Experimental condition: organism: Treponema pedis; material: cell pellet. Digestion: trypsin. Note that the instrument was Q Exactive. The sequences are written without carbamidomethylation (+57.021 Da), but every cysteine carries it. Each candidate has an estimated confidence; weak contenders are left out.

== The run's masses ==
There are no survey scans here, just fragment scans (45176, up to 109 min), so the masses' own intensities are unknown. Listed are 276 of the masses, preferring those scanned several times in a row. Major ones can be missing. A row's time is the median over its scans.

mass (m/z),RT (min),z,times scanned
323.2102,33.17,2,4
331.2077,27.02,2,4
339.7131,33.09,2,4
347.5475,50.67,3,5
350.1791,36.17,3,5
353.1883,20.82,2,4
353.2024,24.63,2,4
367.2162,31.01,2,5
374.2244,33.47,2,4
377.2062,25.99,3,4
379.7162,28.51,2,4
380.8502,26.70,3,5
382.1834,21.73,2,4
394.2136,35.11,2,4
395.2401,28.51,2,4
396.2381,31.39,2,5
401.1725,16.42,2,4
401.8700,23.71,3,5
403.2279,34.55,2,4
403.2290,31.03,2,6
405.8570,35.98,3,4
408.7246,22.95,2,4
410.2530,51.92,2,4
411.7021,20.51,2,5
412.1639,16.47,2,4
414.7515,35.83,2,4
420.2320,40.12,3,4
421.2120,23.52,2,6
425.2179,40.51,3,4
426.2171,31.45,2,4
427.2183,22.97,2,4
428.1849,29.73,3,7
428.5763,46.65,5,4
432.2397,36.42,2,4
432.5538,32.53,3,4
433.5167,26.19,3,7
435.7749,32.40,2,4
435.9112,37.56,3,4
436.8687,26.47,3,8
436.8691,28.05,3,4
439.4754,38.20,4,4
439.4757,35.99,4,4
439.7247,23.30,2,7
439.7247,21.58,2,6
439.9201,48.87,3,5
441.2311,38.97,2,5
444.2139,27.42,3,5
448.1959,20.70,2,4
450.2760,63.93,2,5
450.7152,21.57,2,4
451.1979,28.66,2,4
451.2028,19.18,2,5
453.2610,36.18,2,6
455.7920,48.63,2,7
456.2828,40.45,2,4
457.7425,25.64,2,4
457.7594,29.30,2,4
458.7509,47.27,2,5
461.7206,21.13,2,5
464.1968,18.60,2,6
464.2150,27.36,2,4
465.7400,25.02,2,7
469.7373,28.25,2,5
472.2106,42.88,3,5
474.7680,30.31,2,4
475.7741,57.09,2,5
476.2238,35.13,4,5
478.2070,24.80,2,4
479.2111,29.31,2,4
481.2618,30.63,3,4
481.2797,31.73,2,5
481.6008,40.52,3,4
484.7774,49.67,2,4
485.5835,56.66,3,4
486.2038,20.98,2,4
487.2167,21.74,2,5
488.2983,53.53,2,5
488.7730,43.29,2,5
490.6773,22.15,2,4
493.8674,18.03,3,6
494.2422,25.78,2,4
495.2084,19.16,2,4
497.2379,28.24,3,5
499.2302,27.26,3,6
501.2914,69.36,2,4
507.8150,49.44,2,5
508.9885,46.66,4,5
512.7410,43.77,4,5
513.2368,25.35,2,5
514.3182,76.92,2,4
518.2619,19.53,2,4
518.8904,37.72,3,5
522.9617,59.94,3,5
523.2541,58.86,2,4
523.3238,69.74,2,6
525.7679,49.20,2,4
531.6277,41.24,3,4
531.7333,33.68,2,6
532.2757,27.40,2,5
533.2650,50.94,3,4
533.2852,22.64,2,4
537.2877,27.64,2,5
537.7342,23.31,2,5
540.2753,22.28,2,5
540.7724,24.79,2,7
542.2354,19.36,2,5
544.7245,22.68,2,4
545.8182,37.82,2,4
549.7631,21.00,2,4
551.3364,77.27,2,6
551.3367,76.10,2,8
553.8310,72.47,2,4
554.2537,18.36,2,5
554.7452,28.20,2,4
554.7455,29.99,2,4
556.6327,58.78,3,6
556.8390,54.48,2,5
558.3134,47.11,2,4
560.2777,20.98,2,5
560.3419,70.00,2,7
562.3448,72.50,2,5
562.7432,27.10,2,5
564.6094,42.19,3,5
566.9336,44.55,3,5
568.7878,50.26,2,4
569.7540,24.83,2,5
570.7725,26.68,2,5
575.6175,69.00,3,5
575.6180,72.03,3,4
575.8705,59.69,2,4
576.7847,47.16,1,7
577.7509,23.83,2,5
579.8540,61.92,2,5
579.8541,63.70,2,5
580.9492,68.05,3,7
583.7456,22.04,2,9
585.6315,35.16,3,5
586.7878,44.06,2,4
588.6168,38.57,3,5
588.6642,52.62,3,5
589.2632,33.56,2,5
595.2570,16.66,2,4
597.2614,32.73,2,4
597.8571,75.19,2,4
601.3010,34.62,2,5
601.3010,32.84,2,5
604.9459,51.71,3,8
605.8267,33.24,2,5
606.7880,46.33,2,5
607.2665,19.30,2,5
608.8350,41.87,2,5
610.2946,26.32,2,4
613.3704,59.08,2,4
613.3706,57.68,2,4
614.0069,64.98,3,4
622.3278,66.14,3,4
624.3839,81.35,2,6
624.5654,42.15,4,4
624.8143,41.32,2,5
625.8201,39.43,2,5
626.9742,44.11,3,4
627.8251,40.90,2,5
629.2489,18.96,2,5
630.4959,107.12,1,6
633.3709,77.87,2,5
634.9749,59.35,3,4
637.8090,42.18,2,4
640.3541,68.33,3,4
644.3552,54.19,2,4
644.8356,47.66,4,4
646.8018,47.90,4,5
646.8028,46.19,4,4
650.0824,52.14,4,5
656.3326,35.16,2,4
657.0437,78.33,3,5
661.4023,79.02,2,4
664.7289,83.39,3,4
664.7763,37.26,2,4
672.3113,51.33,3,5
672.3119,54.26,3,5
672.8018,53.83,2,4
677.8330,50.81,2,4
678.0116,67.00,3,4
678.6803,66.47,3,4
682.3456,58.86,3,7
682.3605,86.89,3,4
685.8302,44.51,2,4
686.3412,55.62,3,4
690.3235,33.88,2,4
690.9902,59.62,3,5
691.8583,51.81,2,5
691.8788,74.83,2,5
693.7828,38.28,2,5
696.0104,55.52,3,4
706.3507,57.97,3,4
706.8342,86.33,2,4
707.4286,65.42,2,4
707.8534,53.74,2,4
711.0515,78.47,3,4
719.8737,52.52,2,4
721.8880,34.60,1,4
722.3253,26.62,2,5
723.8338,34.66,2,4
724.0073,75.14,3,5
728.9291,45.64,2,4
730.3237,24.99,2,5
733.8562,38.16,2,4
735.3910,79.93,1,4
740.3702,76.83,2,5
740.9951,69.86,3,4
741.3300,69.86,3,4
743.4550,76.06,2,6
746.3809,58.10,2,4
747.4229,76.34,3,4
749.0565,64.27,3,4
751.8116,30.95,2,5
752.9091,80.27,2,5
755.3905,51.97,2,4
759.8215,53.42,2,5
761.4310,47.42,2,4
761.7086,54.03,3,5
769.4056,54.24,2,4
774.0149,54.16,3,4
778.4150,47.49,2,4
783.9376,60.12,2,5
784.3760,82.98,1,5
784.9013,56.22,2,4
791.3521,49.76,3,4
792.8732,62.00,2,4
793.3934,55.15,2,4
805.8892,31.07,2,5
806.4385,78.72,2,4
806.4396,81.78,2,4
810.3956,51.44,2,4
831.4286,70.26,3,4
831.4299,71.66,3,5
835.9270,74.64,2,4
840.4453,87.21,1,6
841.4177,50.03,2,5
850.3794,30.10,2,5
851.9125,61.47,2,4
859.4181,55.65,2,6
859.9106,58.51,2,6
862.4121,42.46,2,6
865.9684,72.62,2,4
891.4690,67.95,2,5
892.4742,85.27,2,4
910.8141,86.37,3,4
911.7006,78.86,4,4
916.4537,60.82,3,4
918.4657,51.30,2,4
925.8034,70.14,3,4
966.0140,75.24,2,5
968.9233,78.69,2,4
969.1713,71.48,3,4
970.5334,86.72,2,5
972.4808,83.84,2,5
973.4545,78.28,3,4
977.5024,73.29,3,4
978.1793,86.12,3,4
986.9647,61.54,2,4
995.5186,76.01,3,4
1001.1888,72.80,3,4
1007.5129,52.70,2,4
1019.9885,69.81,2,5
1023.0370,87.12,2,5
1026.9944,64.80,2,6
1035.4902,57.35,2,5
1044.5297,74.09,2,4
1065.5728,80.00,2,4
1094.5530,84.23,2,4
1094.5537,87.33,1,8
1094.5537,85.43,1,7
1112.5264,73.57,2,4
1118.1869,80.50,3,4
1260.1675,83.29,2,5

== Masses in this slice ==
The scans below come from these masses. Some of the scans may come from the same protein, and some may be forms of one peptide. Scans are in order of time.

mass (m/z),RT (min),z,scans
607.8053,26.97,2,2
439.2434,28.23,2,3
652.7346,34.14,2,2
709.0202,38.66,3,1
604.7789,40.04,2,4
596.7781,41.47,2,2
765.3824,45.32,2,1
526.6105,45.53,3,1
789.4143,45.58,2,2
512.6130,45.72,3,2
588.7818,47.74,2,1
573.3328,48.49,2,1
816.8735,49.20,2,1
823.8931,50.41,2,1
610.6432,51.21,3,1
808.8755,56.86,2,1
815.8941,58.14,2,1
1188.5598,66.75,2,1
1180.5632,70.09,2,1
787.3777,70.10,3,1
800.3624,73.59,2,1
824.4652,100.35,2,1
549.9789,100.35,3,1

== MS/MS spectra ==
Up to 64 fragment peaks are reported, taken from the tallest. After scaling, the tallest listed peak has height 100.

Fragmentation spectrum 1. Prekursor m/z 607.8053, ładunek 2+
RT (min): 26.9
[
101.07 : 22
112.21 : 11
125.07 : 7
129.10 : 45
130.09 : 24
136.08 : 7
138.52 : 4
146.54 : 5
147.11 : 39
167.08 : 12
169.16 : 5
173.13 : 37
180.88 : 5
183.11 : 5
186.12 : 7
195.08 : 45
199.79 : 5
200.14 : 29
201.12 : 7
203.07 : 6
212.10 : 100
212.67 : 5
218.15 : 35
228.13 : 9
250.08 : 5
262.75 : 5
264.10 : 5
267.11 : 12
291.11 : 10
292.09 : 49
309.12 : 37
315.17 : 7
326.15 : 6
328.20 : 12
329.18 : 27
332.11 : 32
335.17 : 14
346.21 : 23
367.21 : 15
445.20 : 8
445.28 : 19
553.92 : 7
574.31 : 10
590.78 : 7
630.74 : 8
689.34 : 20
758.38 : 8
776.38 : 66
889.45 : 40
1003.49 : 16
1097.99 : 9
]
Potential peptides:
1. NPNLSDEVQAK	99%
Peaks accounted for:
immonium Q 101.07
y1-H2O 129.10
y1-NH3 130.09
y1 147.11
b2-NH3 195.08
y2-H2O 200.14
y2-NH3 201.12
int. SD 203.07
b2 212.10
y2 218.15
int. NL 228.13
b3-NH3 309.12
int. NLS 315.17
b3 326.15
y3-H2O 328.20
y3-NH3 329.18
int. SDE 332.11
y3 346.21
y4 445.28
y5 574.31
y6 689.34
y7-H2O 758.38
y7 776.38
y8 889.45
y9 1003.49

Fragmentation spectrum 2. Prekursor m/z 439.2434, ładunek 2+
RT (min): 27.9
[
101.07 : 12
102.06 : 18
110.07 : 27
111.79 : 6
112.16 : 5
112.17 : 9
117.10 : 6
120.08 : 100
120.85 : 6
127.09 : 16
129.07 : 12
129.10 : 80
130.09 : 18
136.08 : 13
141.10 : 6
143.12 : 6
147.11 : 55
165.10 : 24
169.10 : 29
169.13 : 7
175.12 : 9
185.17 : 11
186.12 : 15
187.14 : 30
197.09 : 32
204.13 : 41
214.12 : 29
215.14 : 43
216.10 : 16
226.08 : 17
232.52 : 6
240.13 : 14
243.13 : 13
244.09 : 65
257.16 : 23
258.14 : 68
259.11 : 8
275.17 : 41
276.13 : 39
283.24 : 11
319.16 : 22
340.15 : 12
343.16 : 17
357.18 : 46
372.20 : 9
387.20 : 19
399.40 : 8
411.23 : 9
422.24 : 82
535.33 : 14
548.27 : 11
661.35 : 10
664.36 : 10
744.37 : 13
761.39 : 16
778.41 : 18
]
Potential peptides:
1. VNEIFQK	99%
Peaks accounted for:
immonium Q 101.07
immonium E 102.06
immonium F 120.08
y1-H2O 129.10
y1-NH3 130.09
y1 147.11
a2 186.12
b2-NH3 197.09
b2 214.12
y2-H2O 257.16
y2-NH3 258.14
y2 275.17
b3 343.16
int. NEI 357.18
y3 422.24
y4 535.33
y5 664.36
y6-NH3 761.39
y6 778.41

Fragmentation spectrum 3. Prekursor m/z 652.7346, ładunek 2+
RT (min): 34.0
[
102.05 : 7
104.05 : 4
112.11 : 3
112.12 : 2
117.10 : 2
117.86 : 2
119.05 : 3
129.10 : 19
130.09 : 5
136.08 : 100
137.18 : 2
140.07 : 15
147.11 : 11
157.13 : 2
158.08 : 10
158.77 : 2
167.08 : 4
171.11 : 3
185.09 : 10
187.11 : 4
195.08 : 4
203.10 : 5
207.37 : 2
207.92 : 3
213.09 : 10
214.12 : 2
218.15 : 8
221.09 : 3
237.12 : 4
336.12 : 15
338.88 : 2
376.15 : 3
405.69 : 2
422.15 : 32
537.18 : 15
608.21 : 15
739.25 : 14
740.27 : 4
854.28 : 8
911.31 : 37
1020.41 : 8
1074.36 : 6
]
Potential peptides: not identified

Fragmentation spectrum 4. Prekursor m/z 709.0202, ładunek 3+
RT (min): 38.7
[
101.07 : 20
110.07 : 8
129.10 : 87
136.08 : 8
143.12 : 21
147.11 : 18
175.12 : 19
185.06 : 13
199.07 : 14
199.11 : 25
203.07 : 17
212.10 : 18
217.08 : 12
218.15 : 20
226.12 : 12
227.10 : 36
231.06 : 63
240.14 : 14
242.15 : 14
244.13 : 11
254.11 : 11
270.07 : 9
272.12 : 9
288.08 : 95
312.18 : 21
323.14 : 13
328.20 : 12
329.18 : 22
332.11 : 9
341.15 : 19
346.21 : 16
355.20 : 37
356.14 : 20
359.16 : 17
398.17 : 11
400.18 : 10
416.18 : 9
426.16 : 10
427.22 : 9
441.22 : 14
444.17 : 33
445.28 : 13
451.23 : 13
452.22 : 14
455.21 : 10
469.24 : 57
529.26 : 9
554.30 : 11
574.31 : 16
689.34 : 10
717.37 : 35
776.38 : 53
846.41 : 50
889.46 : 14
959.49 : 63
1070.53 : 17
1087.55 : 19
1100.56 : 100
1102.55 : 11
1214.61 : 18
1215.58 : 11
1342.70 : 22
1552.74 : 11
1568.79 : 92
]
Against scan 1, the neutral mass is about 910.44 Da heavier. Shared peaks include that scan's y1, y2, y3, y4, y5, y6, y7 and y8.
Potential peptides:
1. DDGVGIPEKNPNLSDEVQAK	99%
Peaks accounted for:
immonium Q 101.07
y1-H2O 129.10
y1 147.11
int. PE-CO 199.11
a2 203.07
int. NP 212.10
y2 218.15
int. PE 227.10
b2 231.06
b3-H2O 270.07
int. DGV 272.12
b3 288.08
y3-H2O 328.20
y3-NH3 329.18
int. SDE 332.11
y3 346.21
int. PEK 355.20
a5 416.18
b5-H2O 426.16
b5 444.17
y4 445.28
int. PEKN 469.24
y5 574.31
y6 689.34
y7 776.38
y8 889.46
y10 1100.56
y11 1214.61
y12 1342.70
y14 1568.79

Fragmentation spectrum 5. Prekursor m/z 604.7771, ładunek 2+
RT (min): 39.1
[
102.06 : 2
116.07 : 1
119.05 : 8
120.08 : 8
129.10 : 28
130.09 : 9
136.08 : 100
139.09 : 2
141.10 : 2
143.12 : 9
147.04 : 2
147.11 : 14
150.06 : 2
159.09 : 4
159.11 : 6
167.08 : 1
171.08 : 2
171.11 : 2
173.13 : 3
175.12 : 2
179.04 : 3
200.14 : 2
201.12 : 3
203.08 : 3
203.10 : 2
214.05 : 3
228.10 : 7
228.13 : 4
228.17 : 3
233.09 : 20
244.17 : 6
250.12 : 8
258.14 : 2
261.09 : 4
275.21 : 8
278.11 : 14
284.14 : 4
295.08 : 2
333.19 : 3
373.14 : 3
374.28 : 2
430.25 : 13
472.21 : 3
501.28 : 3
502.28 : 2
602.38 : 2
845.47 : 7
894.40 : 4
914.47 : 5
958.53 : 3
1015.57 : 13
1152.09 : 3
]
Potential peptides:
1. M[Oxidation]M[Oxidation]GGGELAPWK	90%
Peaks accounted for:
immonium E 102.06
y1-H2O 129.10
y1-NH3 130.09
y1 147.11
immonium W 159.09
b2 295.08
y2 333.19
y3 430.25
y4 501.28
y9 914.47

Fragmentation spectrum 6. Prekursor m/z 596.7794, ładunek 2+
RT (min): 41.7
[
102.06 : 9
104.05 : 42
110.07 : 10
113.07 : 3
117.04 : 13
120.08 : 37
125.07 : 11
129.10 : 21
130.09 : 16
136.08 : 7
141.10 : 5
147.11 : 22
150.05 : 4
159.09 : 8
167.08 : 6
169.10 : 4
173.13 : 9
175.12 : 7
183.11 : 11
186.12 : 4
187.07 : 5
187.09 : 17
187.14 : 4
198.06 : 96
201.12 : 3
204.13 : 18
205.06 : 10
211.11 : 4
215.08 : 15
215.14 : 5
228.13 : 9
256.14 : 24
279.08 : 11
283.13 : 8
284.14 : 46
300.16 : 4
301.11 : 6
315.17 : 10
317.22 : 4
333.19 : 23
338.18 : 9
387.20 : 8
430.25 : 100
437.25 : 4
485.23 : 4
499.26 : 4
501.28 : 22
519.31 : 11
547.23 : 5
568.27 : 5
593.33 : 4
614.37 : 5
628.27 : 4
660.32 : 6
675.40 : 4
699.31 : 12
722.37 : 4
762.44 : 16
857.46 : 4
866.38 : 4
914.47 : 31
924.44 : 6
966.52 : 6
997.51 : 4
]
Compared with scan 5, the neutral mass is about 16.00 Da lighter. The peaks in common include scan 5's y1, y2, y3, y4 and y9. Shifted by that mass: that scan's b2 to 279.08.
Potential peptides:
1. M[Oxidation]MGGGELAPWK	60%
2. MM[Oxidation]GGGELAPWK	35%
The site of the modification is ambiguous.
Fragments explained for the leading candidate:
immonium E 102.06
immonium M 104.05
y1-H2O 129.10
y1-NH3 130.09
y1 147.11
immonium W 159.09
b2-CH4SO 215.08
b2 279.08
int. GEL 300.16
int. GGGE 301.11
y2 333.19
y3 430.25
y4 501.28
y5 614.37
b7-CH4SO 628.27
b8-CH4SO 699.31
y8 857.46
y9 914.47

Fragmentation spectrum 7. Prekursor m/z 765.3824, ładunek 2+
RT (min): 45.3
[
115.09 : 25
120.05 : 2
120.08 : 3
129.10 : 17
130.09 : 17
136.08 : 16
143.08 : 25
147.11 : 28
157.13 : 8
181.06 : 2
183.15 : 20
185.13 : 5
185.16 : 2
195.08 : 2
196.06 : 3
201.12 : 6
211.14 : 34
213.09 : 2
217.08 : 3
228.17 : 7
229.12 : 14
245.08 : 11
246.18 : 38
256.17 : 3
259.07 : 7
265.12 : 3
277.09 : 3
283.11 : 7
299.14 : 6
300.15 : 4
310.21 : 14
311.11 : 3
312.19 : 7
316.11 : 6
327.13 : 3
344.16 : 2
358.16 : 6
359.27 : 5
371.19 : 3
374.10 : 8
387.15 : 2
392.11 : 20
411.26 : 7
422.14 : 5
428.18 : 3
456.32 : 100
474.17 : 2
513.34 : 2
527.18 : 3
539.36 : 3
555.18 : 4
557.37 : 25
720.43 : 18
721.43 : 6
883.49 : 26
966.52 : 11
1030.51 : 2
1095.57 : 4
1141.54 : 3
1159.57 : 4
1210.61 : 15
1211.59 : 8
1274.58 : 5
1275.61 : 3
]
Potential peptides:
1. AAIDEM[Oxidation]YYTPIVK	99%
Peaks accounted for:
a2 115.09
y1-H2O 129.10
y1-NH3 130.09
immonium Y 136.08
b2 143.08
y1 147.11
int. AI-CO 157.13
int. PI-CO 183.15
int. AI 185.13
int. ID-CO 201.12
int. PI 211.14
int. DE-CO 217.08
a3 228.17
int. ID 229.12
int. DE 245.08
y2 246.18
b3 256.17
int. EM[Oxidation]-H2O 259.07
int. YT 265.12
int. EM[Oxidation] 277.09
int. M[Oxidation]Y-CO 283.11
int. YY-CO 299.14
int. AID 300.15
int. PIV 310.21
int. M[Oxidation]Y 311.11
int. TPI 312.19
int. YY 327.13
int. IDE 358.16
y3 359.27
b4 371.19
int. DEM[Oxidation]-H2O 374.10
int. DEM[Oxidation] 392.11
int. TPIV 411.26
int. YYT 428.18
y4 456.32
int. M[Oxidation]YY 474.17
y5-H2O 539.36
int. DEM[Oxidation]Y 555.18
y5 557.37
y6 720.43
y7 883.49
y9-CH4SO 1095.57
y9 1159.57
y10-CH4SO 1210.61

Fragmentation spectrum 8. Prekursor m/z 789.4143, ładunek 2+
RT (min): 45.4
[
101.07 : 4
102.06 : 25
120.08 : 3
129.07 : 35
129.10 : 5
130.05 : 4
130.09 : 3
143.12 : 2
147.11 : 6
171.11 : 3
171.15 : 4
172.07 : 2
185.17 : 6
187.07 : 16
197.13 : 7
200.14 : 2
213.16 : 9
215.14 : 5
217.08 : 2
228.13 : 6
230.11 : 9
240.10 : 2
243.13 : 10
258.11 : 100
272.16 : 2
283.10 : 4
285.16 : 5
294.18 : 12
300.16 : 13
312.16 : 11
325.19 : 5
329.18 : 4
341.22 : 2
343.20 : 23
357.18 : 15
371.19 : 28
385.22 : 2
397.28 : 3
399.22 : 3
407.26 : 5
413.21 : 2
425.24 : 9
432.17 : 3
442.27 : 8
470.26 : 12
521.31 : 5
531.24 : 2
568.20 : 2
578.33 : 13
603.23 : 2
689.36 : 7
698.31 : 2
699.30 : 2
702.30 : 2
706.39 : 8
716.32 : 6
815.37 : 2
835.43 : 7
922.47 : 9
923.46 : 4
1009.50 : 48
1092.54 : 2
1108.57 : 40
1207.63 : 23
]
Potential peptides:
1. AGEIVVSSEQGNLFK	99%
Peaks accounted for:
a2 101.07
immonium E 102.06
immonium F 120.08
b2 129.07
y1-H2O 129.10
y1-NH3 130.09
y1 147.11
int. GN 172.07
int. IV-CO 185.17
int. GE 187.07
int. NL-CO 200.14
int. IV 213.16
int. EI-CO 215.14
int. SE 217.08
int. NL 228.13
a3 230.11
b3-H2O 240.10
int. EI 243.13
b3 258.11
int. GNL 285.16
y2 294.18
int. GEI 300.16
a4 343.20
b4 371.19
int. GEIV 399.22
y3 407.26
int. QGNL 413.21
int. SSEQ 432.17
a5 442.27
b5 470.26
y4 521.31
y5 578.33
y6-NH3 689.36
y6 706.39
y7 835.43
y8 922.47
y9 1009.50
y10 1108.57
y11 1207.63

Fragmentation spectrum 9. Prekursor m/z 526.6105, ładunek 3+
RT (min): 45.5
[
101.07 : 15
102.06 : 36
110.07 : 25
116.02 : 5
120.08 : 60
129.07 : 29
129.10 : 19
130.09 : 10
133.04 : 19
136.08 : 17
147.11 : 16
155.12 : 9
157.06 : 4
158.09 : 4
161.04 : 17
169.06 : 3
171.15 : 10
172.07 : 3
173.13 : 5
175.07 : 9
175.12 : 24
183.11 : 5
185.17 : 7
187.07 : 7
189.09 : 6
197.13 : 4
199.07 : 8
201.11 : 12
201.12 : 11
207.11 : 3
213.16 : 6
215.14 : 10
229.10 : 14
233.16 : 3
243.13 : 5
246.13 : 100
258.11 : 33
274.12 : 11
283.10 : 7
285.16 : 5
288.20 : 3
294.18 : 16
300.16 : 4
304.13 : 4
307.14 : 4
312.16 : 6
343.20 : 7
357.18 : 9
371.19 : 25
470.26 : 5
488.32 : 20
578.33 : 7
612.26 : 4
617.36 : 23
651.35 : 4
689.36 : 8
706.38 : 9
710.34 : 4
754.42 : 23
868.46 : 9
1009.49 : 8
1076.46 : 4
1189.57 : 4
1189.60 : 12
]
Same neutral mass as scan 8, in a different charge state and at about the same time. The peaks in common include scan 8's b3, b4, b5, y1, y2, y5, y6 and y9.
Potential peptides:
1. AGEIVVSSEQGNLFK	99%
Peaks accounted for:
a2 101.07
immonium E 102.06
immonium F 120.08
b2 129.07
y1-H2O 129.10
y1-NH3 130.09
y1 147.11
b3 258.11
int. GNL 285.16
y2 294.18
a4 343.20
b4 371.19
b5 470.26
y5 578.33
y6-NH3 689.36
y6 706.38
y9 1009.49
Apparently also in the isolation window: CIISSFNHESILR (3+), giving y1 175.12, b2 274.12, y2 288.20, y4 488.32, y5 617.36, y6 754.42, y7 868.46, y10 1189.60

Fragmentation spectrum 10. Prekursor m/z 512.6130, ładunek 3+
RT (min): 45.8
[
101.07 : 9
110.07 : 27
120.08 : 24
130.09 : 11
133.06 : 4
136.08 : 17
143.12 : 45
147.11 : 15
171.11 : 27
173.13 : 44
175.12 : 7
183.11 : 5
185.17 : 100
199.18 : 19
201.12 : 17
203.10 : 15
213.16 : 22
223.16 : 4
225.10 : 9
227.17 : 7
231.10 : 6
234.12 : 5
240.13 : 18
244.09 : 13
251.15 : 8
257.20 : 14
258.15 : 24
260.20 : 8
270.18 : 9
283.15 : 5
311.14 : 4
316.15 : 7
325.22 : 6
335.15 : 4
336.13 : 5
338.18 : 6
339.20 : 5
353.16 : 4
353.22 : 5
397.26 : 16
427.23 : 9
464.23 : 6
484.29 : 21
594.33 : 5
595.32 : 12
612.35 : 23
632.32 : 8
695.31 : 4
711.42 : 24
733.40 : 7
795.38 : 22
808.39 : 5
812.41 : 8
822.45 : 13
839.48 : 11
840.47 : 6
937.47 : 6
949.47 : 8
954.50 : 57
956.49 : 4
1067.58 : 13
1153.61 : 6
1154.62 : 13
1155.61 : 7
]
Potential peptides:
1. IIVNFTDGREPFK	90%
Peaks accounted for:
immonium F 120.08
y1-NH3 130.09
y1 147.11
a2 199.18
b2 227.17
y6 733.40
y8 949.47
Apparently also in the isolation window: LVGLSIDQVQSHLK (3+), giving b2 213.16, y2 260.20, b3 270.18, y3 397.26, y4 484.29, y5 612.35, y6 711.42, y7 839.48, y8 954.50, y9 1067.58, y10 1154.62

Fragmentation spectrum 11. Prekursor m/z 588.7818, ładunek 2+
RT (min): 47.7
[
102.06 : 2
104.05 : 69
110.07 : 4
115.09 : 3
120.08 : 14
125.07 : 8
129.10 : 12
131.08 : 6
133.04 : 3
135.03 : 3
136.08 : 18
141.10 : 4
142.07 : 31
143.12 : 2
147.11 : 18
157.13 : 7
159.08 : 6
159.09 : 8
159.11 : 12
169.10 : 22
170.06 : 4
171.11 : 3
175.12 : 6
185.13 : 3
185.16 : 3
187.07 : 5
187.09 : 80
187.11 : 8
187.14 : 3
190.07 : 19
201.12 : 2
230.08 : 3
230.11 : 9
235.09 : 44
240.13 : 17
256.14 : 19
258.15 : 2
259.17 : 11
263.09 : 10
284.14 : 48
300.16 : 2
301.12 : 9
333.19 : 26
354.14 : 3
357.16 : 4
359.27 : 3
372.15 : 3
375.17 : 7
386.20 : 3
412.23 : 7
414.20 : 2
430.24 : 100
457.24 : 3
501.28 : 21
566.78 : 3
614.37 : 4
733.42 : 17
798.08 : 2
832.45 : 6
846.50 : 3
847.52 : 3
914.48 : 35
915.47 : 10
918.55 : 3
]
Relative to scan 5, the neutral mass is about 31.99 Da lighter. Shared peaks include scan 5's y1, y2, y3, y4 and y9. Moved by the same mass: scan 5's b2 to 263.09.
Potential peptides:
1. MMGGGELAPWK	99%
Peaks accounted for:
immonium E 102.06
immonium M 104.05
y1-H2O 129.10
int. AP-CO 141.10
y1 147.11
int. LA-CO 157.13
int. GE-CO 159.08
immonium W 159.09
int. AP 169.10
int. LA 185.13
int. GE 187.07
a2 235.09
int. PW-CO 256.14
b2 263.09
int. PW 284.14
int. GEL 300.16
int. GGGE 301.12
y2 333.19
y3-H2O 412.23
y3 430.24
y4 501.28
y5 614.37
y9 914.48

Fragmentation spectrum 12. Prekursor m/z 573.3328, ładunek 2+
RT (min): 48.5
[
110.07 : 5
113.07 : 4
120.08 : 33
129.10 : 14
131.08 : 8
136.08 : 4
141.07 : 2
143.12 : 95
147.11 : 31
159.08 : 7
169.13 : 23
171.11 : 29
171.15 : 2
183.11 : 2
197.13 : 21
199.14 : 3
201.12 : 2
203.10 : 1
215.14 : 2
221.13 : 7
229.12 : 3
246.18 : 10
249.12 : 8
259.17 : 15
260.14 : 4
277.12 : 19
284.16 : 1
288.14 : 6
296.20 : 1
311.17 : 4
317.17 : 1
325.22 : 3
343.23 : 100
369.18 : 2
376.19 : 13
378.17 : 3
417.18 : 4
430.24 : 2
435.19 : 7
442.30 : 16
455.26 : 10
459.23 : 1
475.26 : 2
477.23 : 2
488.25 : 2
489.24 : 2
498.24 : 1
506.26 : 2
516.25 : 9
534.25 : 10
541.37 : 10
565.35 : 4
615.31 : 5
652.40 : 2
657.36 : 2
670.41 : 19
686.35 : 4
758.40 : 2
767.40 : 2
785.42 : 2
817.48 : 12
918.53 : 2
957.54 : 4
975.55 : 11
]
Potential peptides:
1. GLGTFEVVPVK	99%
Peaks accounted for:
immonium F 120.08
y1-H2O 129.10
int. GT-CO 131.08
int. GT-H2O 141.07
a2 143.12
y1 147.11
int. GT 159.08
int. VP-CO 169.13
b2 171.11
int. VV-CO 171.15
int. VP 197.13
int. VV 199.14
int. EV-CO 201.12
int. TF-CO 221.13
int. EV 229.12
y2 246.18
int. TF 249.12
int. FE 277.12
int. VVP 296.20
b4-H2O 311.17
y3-H2O 325.22
y3 343.23
int. FEV 376.19
int. TFE 378.17
int. GTFE 435.19
y4 442.30
int. FEVV 475.26
int. TFEV 477.23
y5 541.37
y6-H2O 652.40
y6 670.41
b7-H2O 686.35
b8-H2O 785.42
y7 817.48
y8 918.53
y9-H2O 957.54
y9 975.55

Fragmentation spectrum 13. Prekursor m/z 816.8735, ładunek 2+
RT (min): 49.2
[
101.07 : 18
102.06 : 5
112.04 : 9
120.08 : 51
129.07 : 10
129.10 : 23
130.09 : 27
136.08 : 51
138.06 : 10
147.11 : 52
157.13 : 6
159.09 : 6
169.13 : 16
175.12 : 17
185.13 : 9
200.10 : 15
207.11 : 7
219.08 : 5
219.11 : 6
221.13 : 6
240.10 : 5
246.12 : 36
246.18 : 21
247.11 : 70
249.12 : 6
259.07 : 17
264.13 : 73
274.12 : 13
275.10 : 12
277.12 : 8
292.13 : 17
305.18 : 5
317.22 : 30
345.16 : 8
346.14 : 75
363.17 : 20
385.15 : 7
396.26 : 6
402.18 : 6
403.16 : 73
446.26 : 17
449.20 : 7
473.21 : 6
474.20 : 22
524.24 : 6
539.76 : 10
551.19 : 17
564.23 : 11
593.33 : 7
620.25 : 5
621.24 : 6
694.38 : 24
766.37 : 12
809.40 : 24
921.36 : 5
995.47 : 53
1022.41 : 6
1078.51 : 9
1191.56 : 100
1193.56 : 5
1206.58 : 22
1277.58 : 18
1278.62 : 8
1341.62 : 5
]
Potential peptides:
1. QYAGAM[Oxidation]WDTFEAVK	99%
Peaks accounted for:
a1 101.07
immonium E 102.06
immonium F 120.08
int. AG 129.07
y1-H2O 129.10
y1-NH3 130.09
immonium Y 136.08
y1 147.11
immonium W 159.09
int. AGA 200.10
int. AM[Oxidation] 219.08
int. TF-CO 221.13
y2 246.18
int. TF 249.12
a2 264.13
b2-H2O 274.12
b2-NH3 275.10
int. FE 277.12
b2 292.13
y3 317.22
b3-H2O 345.16
b3-NH3 346.14
b3 363.17
b4-H2O 402.18
b4-NH3 403.16
y4 446.26
int. TFEA 449.20
b5-H2O 473.21
b5-NH3 474.20
y5 593.33
b6-H2O 620.25
b6-NH3 621.24
y6 694.38
y7 809.40
b8-H2O 921.36
b9-H2O 1022.41
y11-CH4SO 1206.58
y12 1341.62

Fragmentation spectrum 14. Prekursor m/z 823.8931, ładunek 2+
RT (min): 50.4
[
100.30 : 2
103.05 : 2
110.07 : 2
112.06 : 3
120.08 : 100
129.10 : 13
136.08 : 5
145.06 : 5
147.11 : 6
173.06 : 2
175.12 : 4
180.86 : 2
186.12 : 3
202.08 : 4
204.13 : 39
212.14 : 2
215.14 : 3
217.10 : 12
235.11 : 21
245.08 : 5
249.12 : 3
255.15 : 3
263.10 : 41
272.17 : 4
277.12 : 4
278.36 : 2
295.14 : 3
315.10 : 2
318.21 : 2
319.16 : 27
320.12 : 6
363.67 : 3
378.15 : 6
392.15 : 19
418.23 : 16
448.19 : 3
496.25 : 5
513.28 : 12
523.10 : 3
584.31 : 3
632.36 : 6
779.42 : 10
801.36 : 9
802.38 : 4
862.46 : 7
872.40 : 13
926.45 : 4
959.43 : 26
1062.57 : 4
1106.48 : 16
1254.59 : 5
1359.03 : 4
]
Potential peptides:
1. FDGSNTVM[Oxidation]FTIVDGK	99%
Peaks accounted for:
immonium F 120.08
y1-H2O 129.10
int. GS 145.06
y1 147.11
int. DG 173.06
y2-H2O 186.12
int. SN 202.08
y2 204.13
int. TI 215.14
a2 235.11
int. FT 249.12
b2 263.10
y3 319.16
b3 320.12
y4 418.23
y9++ 513.28
y6 632.36
y7 779.42
y8-CH4SO 862.46

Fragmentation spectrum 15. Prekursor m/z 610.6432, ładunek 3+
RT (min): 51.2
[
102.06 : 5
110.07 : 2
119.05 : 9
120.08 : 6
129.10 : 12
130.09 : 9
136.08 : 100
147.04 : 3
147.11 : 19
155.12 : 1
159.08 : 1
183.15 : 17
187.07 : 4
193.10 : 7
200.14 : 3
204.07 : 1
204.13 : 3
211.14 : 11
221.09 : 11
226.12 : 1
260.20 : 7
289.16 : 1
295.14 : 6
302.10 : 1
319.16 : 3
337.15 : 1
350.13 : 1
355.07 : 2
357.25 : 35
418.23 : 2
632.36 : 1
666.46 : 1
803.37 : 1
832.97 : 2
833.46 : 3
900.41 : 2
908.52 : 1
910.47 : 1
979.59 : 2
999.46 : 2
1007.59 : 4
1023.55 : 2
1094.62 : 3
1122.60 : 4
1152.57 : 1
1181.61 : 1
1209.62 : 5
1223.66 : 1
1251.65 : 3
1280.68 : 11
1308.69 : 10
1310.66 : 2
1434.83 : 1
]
Compared with scan 14, this peptide measures about 183.14 Da heavier. Recurring here: scan 14's y1, y2, y3, y4 and y6.
Potential peptides:
1. AKFDGSNTVMFTIVDGK	90%
Peaks accounted for:
immonium F 120.08
y1-H2O 129.10
y1-NH3 130.09
y1 147.11
b2 200.14
y2 204.13
y3 319.16
y4 418.23
y6 632.36
b8-H2O 803.37
y8 910.47

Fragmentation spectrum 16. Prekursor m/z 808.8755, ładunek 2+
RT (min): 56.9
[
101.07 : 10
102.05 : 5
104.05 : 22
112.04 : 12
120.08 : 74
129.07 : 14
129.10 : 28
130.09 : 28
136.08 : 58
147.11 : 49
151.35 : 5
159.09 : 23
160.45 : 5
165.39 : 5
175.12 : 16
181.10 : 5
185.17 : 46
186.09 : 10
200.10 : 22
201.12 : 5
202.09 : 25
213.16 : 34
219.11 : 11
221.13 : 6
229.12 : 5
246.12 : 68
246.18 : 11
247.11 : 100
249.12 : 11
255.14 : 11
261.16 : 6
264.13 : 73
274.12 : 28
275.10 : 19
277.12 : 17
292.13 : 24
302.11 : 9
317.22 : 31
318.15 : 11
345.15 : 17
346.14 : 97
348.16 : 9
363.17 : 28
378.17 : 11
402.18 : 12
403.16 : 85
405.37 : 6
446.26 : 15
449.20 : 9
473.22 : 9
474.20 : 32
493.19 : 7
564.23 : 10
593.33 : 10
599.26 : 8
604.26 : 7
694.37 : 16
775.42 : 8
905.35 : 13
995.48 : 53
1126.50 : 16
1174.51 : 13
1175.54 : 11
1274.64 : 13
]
Relative to scan 13, this peptide measures about 16.00 Da lighter. The peaks in common include scan 13's b2, b3, y1, y2, y3, y4, y5 and y6.
Potential peptides:
1. QYAGAMWDTFEAVK	99%
Peaks accounted for:
a1 101.07
immonium E 102.05
immonium M 104.05
immonium F 120.08
int. AG 129.07
y1-H2O 129.10
y1-NH3 130.09
immonium Y 136.08
y1 147.11
immonium W 159.09
int. AGA 200.10
int. TF-CO 221.13
y2 246.18
int. TF 249.12
a2 264.13
b2-H2O 274.12
b2-NH3 275.10
int. FE 277.12
b2 292.13
int. WD 302.11
y3 317.22
b3-H2O 345.15
b3-NH3 346.14
int. FEA 348.16
b3 363.17
int. TFE 378.17
b4-H2O 402.18
b4-NH3 403.16
y4 446.26
int. TFEA 449.20
b5-H2O 473.22
b5-NH3 474.20
int. DTFE 493.19
y5 593.33
b6-H2O 604.26
y6 694.37
b8-H2O 905.35
y8 995.48
y9 1126.50

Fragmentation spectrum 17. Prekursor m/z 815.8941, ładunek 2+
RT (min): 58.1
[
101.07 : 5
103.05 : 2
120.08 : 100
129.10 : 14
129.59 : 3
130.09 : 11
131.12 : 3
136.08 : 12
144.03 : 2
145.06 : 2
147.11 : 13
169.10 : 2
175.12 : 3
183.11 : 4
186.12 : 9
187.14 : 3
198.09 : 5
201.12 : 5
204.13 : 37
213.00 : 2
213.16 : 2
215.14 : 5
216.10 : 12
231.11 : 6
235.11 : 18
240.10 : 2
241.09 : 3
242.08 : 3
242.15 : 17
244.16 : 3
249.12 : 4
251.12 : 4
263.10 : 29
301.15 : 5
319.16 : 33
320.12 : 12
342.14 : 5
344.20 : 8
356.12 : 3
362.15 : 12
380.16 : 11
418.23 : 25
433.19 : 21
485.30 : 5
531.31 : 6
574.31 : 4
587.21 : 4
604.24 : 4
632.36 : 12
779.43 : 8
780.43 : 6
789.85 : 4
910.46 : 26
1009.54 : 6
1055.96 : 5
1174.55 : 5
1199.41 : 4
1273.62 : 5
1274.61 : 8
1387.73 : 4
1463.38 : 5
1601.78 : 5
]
Relative to scan 14, the neutral mass is about 16.00 Da lighter. The peaks in common include scan 14's b2, b3, y1, y2, y3, y4, y6 and y7.
Potential peptides:
1. FDGSNTVMFTIVDGK	99%
Peaks accounted for:
immonium F 120.08
y1-H2O 129.10
y1-NH3 130.09
int. GS 145.06
y1 147.11
int. TV-H2O 183.11
y2-H2O 186.12
int. TI-CO 187.14
int. NT-H2O 198.09
int. TV 201.12
y2 204.13
int. IV 213.16
int. TI 215.14
int. NT 216.10
int. VM 231.11
a2 235.11
int. FT 249.12
b2 263.10
y3-H2O 301.15
y3 319.16
b3 320.12
int. MFT-H2O 362.15
int. MFT 380.16
y4 418.23
y5 531.31
b6-H2O 604.24
y6 632.36
y7 779.43
y8 910.46
y9 1009.54

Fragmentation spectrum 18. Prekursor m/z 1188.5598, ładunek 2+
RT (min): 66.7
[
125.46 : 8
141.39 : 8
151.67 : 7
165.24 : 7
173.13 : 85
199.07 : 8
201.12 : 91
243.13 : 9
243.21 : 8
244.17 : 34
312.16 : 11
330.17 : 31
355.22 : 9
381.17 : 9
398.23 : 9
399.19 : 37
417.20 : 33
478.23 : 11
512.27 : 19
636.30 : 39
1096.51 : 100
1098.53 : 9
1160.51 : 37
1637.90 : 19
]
Potential peptides:
1. SIESLLDGTNWPTYYSASM[Oxidation]PK	90%
Peaks accounted for:
a2 173.13
b2 201.12
int. IE 243.13
y2 244.17
b3-H2O 312.16
b3 330.17
b4-H2O 399.19
b4 417.20
y4 478.23
b5-H2O 512.27
y6 636.30

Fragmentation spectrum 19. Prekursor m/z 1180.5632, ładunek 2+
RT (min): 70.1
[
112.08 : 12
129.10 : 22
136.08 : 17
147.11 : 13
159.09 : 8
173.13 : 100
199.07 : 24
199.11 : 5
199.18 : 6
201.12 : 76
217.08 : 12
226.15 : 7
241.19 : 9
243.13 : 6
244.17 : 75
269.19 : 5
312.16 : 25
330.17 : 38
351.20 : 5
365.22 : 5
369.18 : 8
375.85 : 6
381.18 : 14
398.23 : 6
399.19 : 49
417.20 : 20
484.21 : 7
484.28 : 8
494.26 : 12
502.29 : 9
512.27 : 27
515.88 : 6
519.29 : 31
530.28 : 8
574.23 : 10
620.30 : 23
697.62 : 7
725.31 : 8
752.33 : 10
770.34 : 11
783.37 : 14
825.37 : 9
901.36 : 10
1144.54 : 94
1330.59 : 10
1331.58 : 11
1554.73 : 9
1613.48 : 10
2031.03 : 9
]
Compared with scan 18, this peptide measures about 15.99 Da lighter. The peaks in common include scan 18's b2, b3, b4 and y2. Moved by the same mass: that scan's y6 to 620.30.
Potential peptides:
1. SIESLLDGTNWPTYYSASMPK	99%
Peaks accounted for:
y1-H2O 129.10
immonium Y 136.08
y1 147.11
immonium W 159.09
a2 173.13
int. ES-H2O 199.07
int. PT 199.11
b2 201.12
int. ES 217.08
y2-H2O 226.15
int. IE 243.13
y2 244.17
b3-H2O 312.16
b3 330.17
b4-H2O 399.19
b4 417.20
a5 502.29
b5-H2O 512.27
b5 530.28
y6 620.30
y7 783.37
y10 1144.54

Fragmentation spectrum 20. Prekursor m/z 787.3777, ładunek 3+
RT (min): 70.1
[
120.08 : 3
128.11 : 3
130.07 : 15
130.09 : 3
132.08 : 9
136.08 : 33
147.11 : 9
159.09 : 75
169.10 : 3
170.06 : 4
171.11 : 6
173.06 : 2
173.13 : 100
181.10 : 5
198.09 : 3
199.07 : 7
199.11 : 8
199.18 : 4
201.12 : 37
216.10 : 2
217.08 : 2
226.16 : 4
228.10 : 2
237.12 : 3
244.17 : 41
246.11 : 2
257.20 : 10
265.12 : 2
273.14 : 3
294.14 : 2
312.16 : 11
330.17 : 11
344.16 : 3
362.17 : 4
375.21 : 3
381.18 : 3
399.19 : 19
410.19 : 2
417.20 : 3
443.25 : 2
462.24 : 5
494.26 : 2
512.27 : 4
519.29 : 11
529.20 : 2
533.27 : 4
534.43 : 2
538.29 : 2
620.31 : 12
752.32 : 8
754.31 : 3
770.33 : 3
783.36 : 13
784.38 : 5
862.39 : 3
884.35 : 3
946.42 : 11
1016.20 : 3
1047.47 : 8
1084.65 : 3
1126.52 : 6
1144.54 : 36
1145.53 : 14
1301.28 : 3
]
The same neutral mass as scan 19, in a different charge state and at about the same time. The peaks in common include scan 19's b2, b3, b4, y1, y2, y6, y7 and y10.
Potential peptides:
1. SIESLLDGTNWPTYYSASMPK	99%
Peaks accounted for:
y1-NH3 130.09
immonium Y 136.08
y1 147.11
immonium W 159.09
int. PT-CO 171.11
int. DG 173.06
a2 173.13
int. PT-H2O 181.10
int. TN-H2O 198.09
int. ES-H2O 199.07
int. PT 199.11
b2 201.12
int. TN 216.10
int. ES 217.08
y2-H2O 226.16
int. SAS-H2O 228.10
int. TY-CO 237.12
y2 244.17
int. SAS 246.11
int. TY 265.12
b3-H2O 312.16
b3 330.17
int. PTY 362.17
y3 375.21
b4-H2O 399.19
b4 417.20
int. IESL 443.25
y4 462.24
b5-H2O 512.27
y5 533.27
y6 620.31
y7 783.36
y8 946.42
y9 1047.47
y10-H2O 1126.52
y10 1144.54

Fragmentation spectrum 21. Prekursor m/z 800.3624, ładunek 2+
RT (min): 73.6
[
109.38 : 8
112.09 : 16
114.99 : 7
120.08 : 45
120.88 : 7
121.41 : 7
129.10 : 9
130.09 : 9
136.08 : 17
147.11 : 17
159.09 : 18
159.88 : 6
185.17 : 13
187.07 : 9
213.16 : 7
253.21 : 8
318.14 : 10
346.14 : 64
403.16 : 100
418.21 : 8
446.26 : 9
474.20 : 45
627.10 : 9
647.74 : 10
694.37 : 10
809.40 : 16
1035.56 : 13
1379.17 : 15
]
Compared with scan 16, this peptide measures about 17.03 Da lighter. The peaks in common include that scan's y1, y4 and y6. Shifted by that mass: that scan's b3 to 346.14.
Potential peptides:
1. [Gln->pyro-Glu]-QYAGAMWDTFEAVK	99%
Peaks accounted for:
immonium F 120.08
y1-H2O 129.10
y1-NH3 130.09
immonium Y 136.08
y1 147.11
immonium W 159.09
a3 318.14
b3 346.14
b4 403.16
y4 446.26
b5 474.20
y6 694.37
y7 809.40

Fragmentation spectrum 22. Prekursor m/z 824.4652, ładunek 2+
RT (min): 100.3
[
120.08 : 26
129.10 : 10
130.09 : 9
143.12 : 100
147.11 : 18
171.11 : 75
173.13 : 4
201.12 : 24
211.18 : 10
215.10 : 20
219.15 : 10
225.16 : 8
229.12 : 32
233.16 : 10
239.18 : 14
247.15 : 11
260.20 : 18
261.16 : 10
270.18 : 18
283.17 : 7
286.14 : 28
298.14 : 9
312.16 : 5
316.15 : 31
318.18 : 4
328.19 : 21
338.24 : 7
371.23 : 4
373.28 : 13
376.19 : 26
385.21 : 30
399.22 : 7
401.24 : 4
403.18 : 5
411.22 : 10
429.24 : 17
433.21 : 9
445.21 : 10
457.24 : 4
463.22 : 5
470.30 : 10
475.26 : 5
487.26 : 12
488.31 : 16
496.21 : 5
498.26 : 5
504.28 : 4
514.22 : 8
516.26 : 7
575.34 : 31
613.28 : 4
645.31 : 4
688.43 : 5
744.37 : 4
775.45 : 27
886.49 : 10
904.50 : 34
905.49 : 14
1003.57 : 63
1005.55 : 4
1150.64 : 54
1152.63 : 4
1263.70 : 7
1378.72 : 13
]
Potential peptides:
1. GIVDLFVESISDLLK	99%
Peaks accounted for:
immonium F 120.08
y1-H2O 129.10
y1-NH3 130.09
a2 143.12
y1 147.11
b2 171.11
int. SI-CO 173.13
int. SI 201.12
int. VD 215.10
int. FV-CO 219.15
int. DL 229.12
int. LF-CO 233.16
int. FV 247.15
y2 260.20
int. LF 261.16
b3 270.18
int. VES-H2O 298.14
int. VES 316.15
int. IVD 328.19
y3 373.28
int. DLF 376.19
b4 385.21
int. SISD 403.18
int. VESI 429.24
int. FVES 463.22
y4-H2O 470.30
int. VDLF 475.26
y4 488.31
y5 575.34
y6 688.43
y7 775.45
y8-H2O 886.49
y8 904.50
y9 1003.57
y10 1150.64

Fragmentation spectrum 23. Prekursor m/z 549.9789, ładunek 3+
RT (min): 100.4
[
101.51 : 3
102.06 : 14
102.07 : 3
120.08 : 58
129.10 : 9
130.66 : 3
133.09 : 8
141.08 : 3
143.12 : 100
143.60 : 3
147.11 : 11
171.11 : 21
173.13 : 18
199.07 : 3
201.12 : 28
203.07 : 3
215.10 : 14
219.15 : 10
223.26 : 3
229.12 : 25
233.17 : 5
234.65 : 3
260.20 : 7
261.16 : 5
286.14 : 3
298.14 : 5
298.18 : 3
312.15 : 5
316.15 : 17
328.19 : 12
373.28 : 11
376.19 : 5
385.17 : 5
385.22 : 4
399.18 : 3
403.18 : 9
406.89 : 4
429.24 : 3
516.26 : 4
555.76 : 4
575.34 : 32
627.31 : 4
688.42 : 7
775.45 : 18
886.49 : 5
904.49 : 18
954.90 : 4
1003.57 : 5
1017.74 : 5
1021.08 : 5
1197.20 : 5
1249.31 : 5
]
The same neutral mass as scan 22, at another charge and at about the same time. Recurring here: that scan's y1, y2, y3, y5, y6, y7, y8 and y9.
Potential peptides:
1. GIVDLFVESISDLLK	99%
Peaks accounted for:
immonium E 102.06
immonium F 120.08
y1-H2O 129.10
a2 143.12
y1 147.11
b2 171.11
int. SI-CO 173.13
int. SI 201.12
int. SD 203.07
int. VD 215.10
int. DL 229.12
int. LF-CO 233.17
y2 260.20
int. LF 261.16
int. VES-H2O 298.14
int. VES 316.15
int. IVD 328.19
y3 373.28
int. DLF 376.19
b4 385.22
int. SISD 403.18
y5 575.34
y6 688.42
y7 775.45
y8-H2O 886.49
y8 904.49
y9 1003.57

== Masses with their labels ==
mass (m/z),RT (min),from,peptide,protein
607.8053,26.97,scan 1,NPNLSDEVQAK,Membrane lipoprotein TmpC (S6A3W3)
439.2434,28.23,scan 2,VNEIFQK,Membrane lipoprotein TmpC (S6A3W3)
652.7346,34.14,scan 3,no label,-
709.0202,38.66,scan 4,DDGVGIPEKNPNLSDEVQAK,Membrane lipoprotein TmpC (S6A3W3)
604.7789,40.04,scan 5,M[Oxidation]M[Oxidation]GGGELAPWK,hbpB
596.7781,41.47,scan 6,M[Oxidation]MGGGELAPWK (site uncertain),hbpB
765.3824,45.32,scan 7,AAIDEM[Oxidation]YYTPIVK,hbpB
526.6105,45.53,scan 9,AGEIVVSSEQGNLFK,Membrane lipoprotein TmpC (S6A3W3)
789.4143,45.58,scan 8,AGEIVVSSEQGNLFK,Membrane lipoprotein TmpC (S6A3W3)
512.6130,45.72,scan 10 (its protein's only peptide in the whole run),IIVNFTDGREPFK,Uncharacterized protein (S6A948) (rests on one peptide)
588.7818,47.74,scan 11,MMGGGELAPWK,hbpB
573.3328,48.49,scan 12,GLGTFEVVPVK,HU family DNA-binding protein (S6A8J1)
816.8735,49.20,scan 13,QYAGAM[Oxidation]WDTFEAVK,hbpB
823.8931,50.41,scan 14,FDGSNTVM[Oxidation]FTIVDGK,hbpB
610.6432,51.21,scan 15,AKFDGSNTVMFTIVDGK,hbpB
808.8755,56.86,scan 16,QYAGAMWDTFEAVK,hbpB
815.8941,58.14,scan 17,FDGSNTVMFTIVDGK,hbpB
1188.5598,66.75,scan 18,SIESLLDGTNWPTYYSASM[Oxidation]PK,hbpB
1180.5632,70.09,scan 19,SIESLLDGTNWPTYYSASMPK,hbpB
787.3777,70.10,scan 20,SIESLLDGTNWPTYYSASMPK,hbpB
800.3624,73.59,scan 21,[Gln->pyro-Glu]-QYAGAMWDTFEAVK,hbpB
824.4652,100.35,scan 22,GIVDLFVESISDLLK,HU family DNA-binding protein (S6A8J1)
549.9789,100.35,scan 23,GIVDLFVESISDLLK,HU family DNA-binding protein (S6A8J1)

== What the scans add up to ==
- Scans 1, 2, 4, 8 and 9: 4 peptides of Membrane lipoprotein TmpC (TPE_1411, S6A3W3, Treponema pedis). These scans cover residues 314-340 and 343-357 of its 357 residues.
- Scans 5, 6, 7, 11, 13, 14, 15, 16, 17, 18, 19, 20 and 21: 6 peptides of Hemin-binding protein B (hbpB, S5ZS42, Treponema pedis). These scans cover residues 31-41, 77-106, 126-139 and 173-193 of its 395 residues.
- Scans 12, 22 and 23: 2 peptides of HU family DNA-binding protein (TPE_1424, S6A8J1, Treponema pedis). These scans cover residues 48-62 and 71-81 of its 124 residues.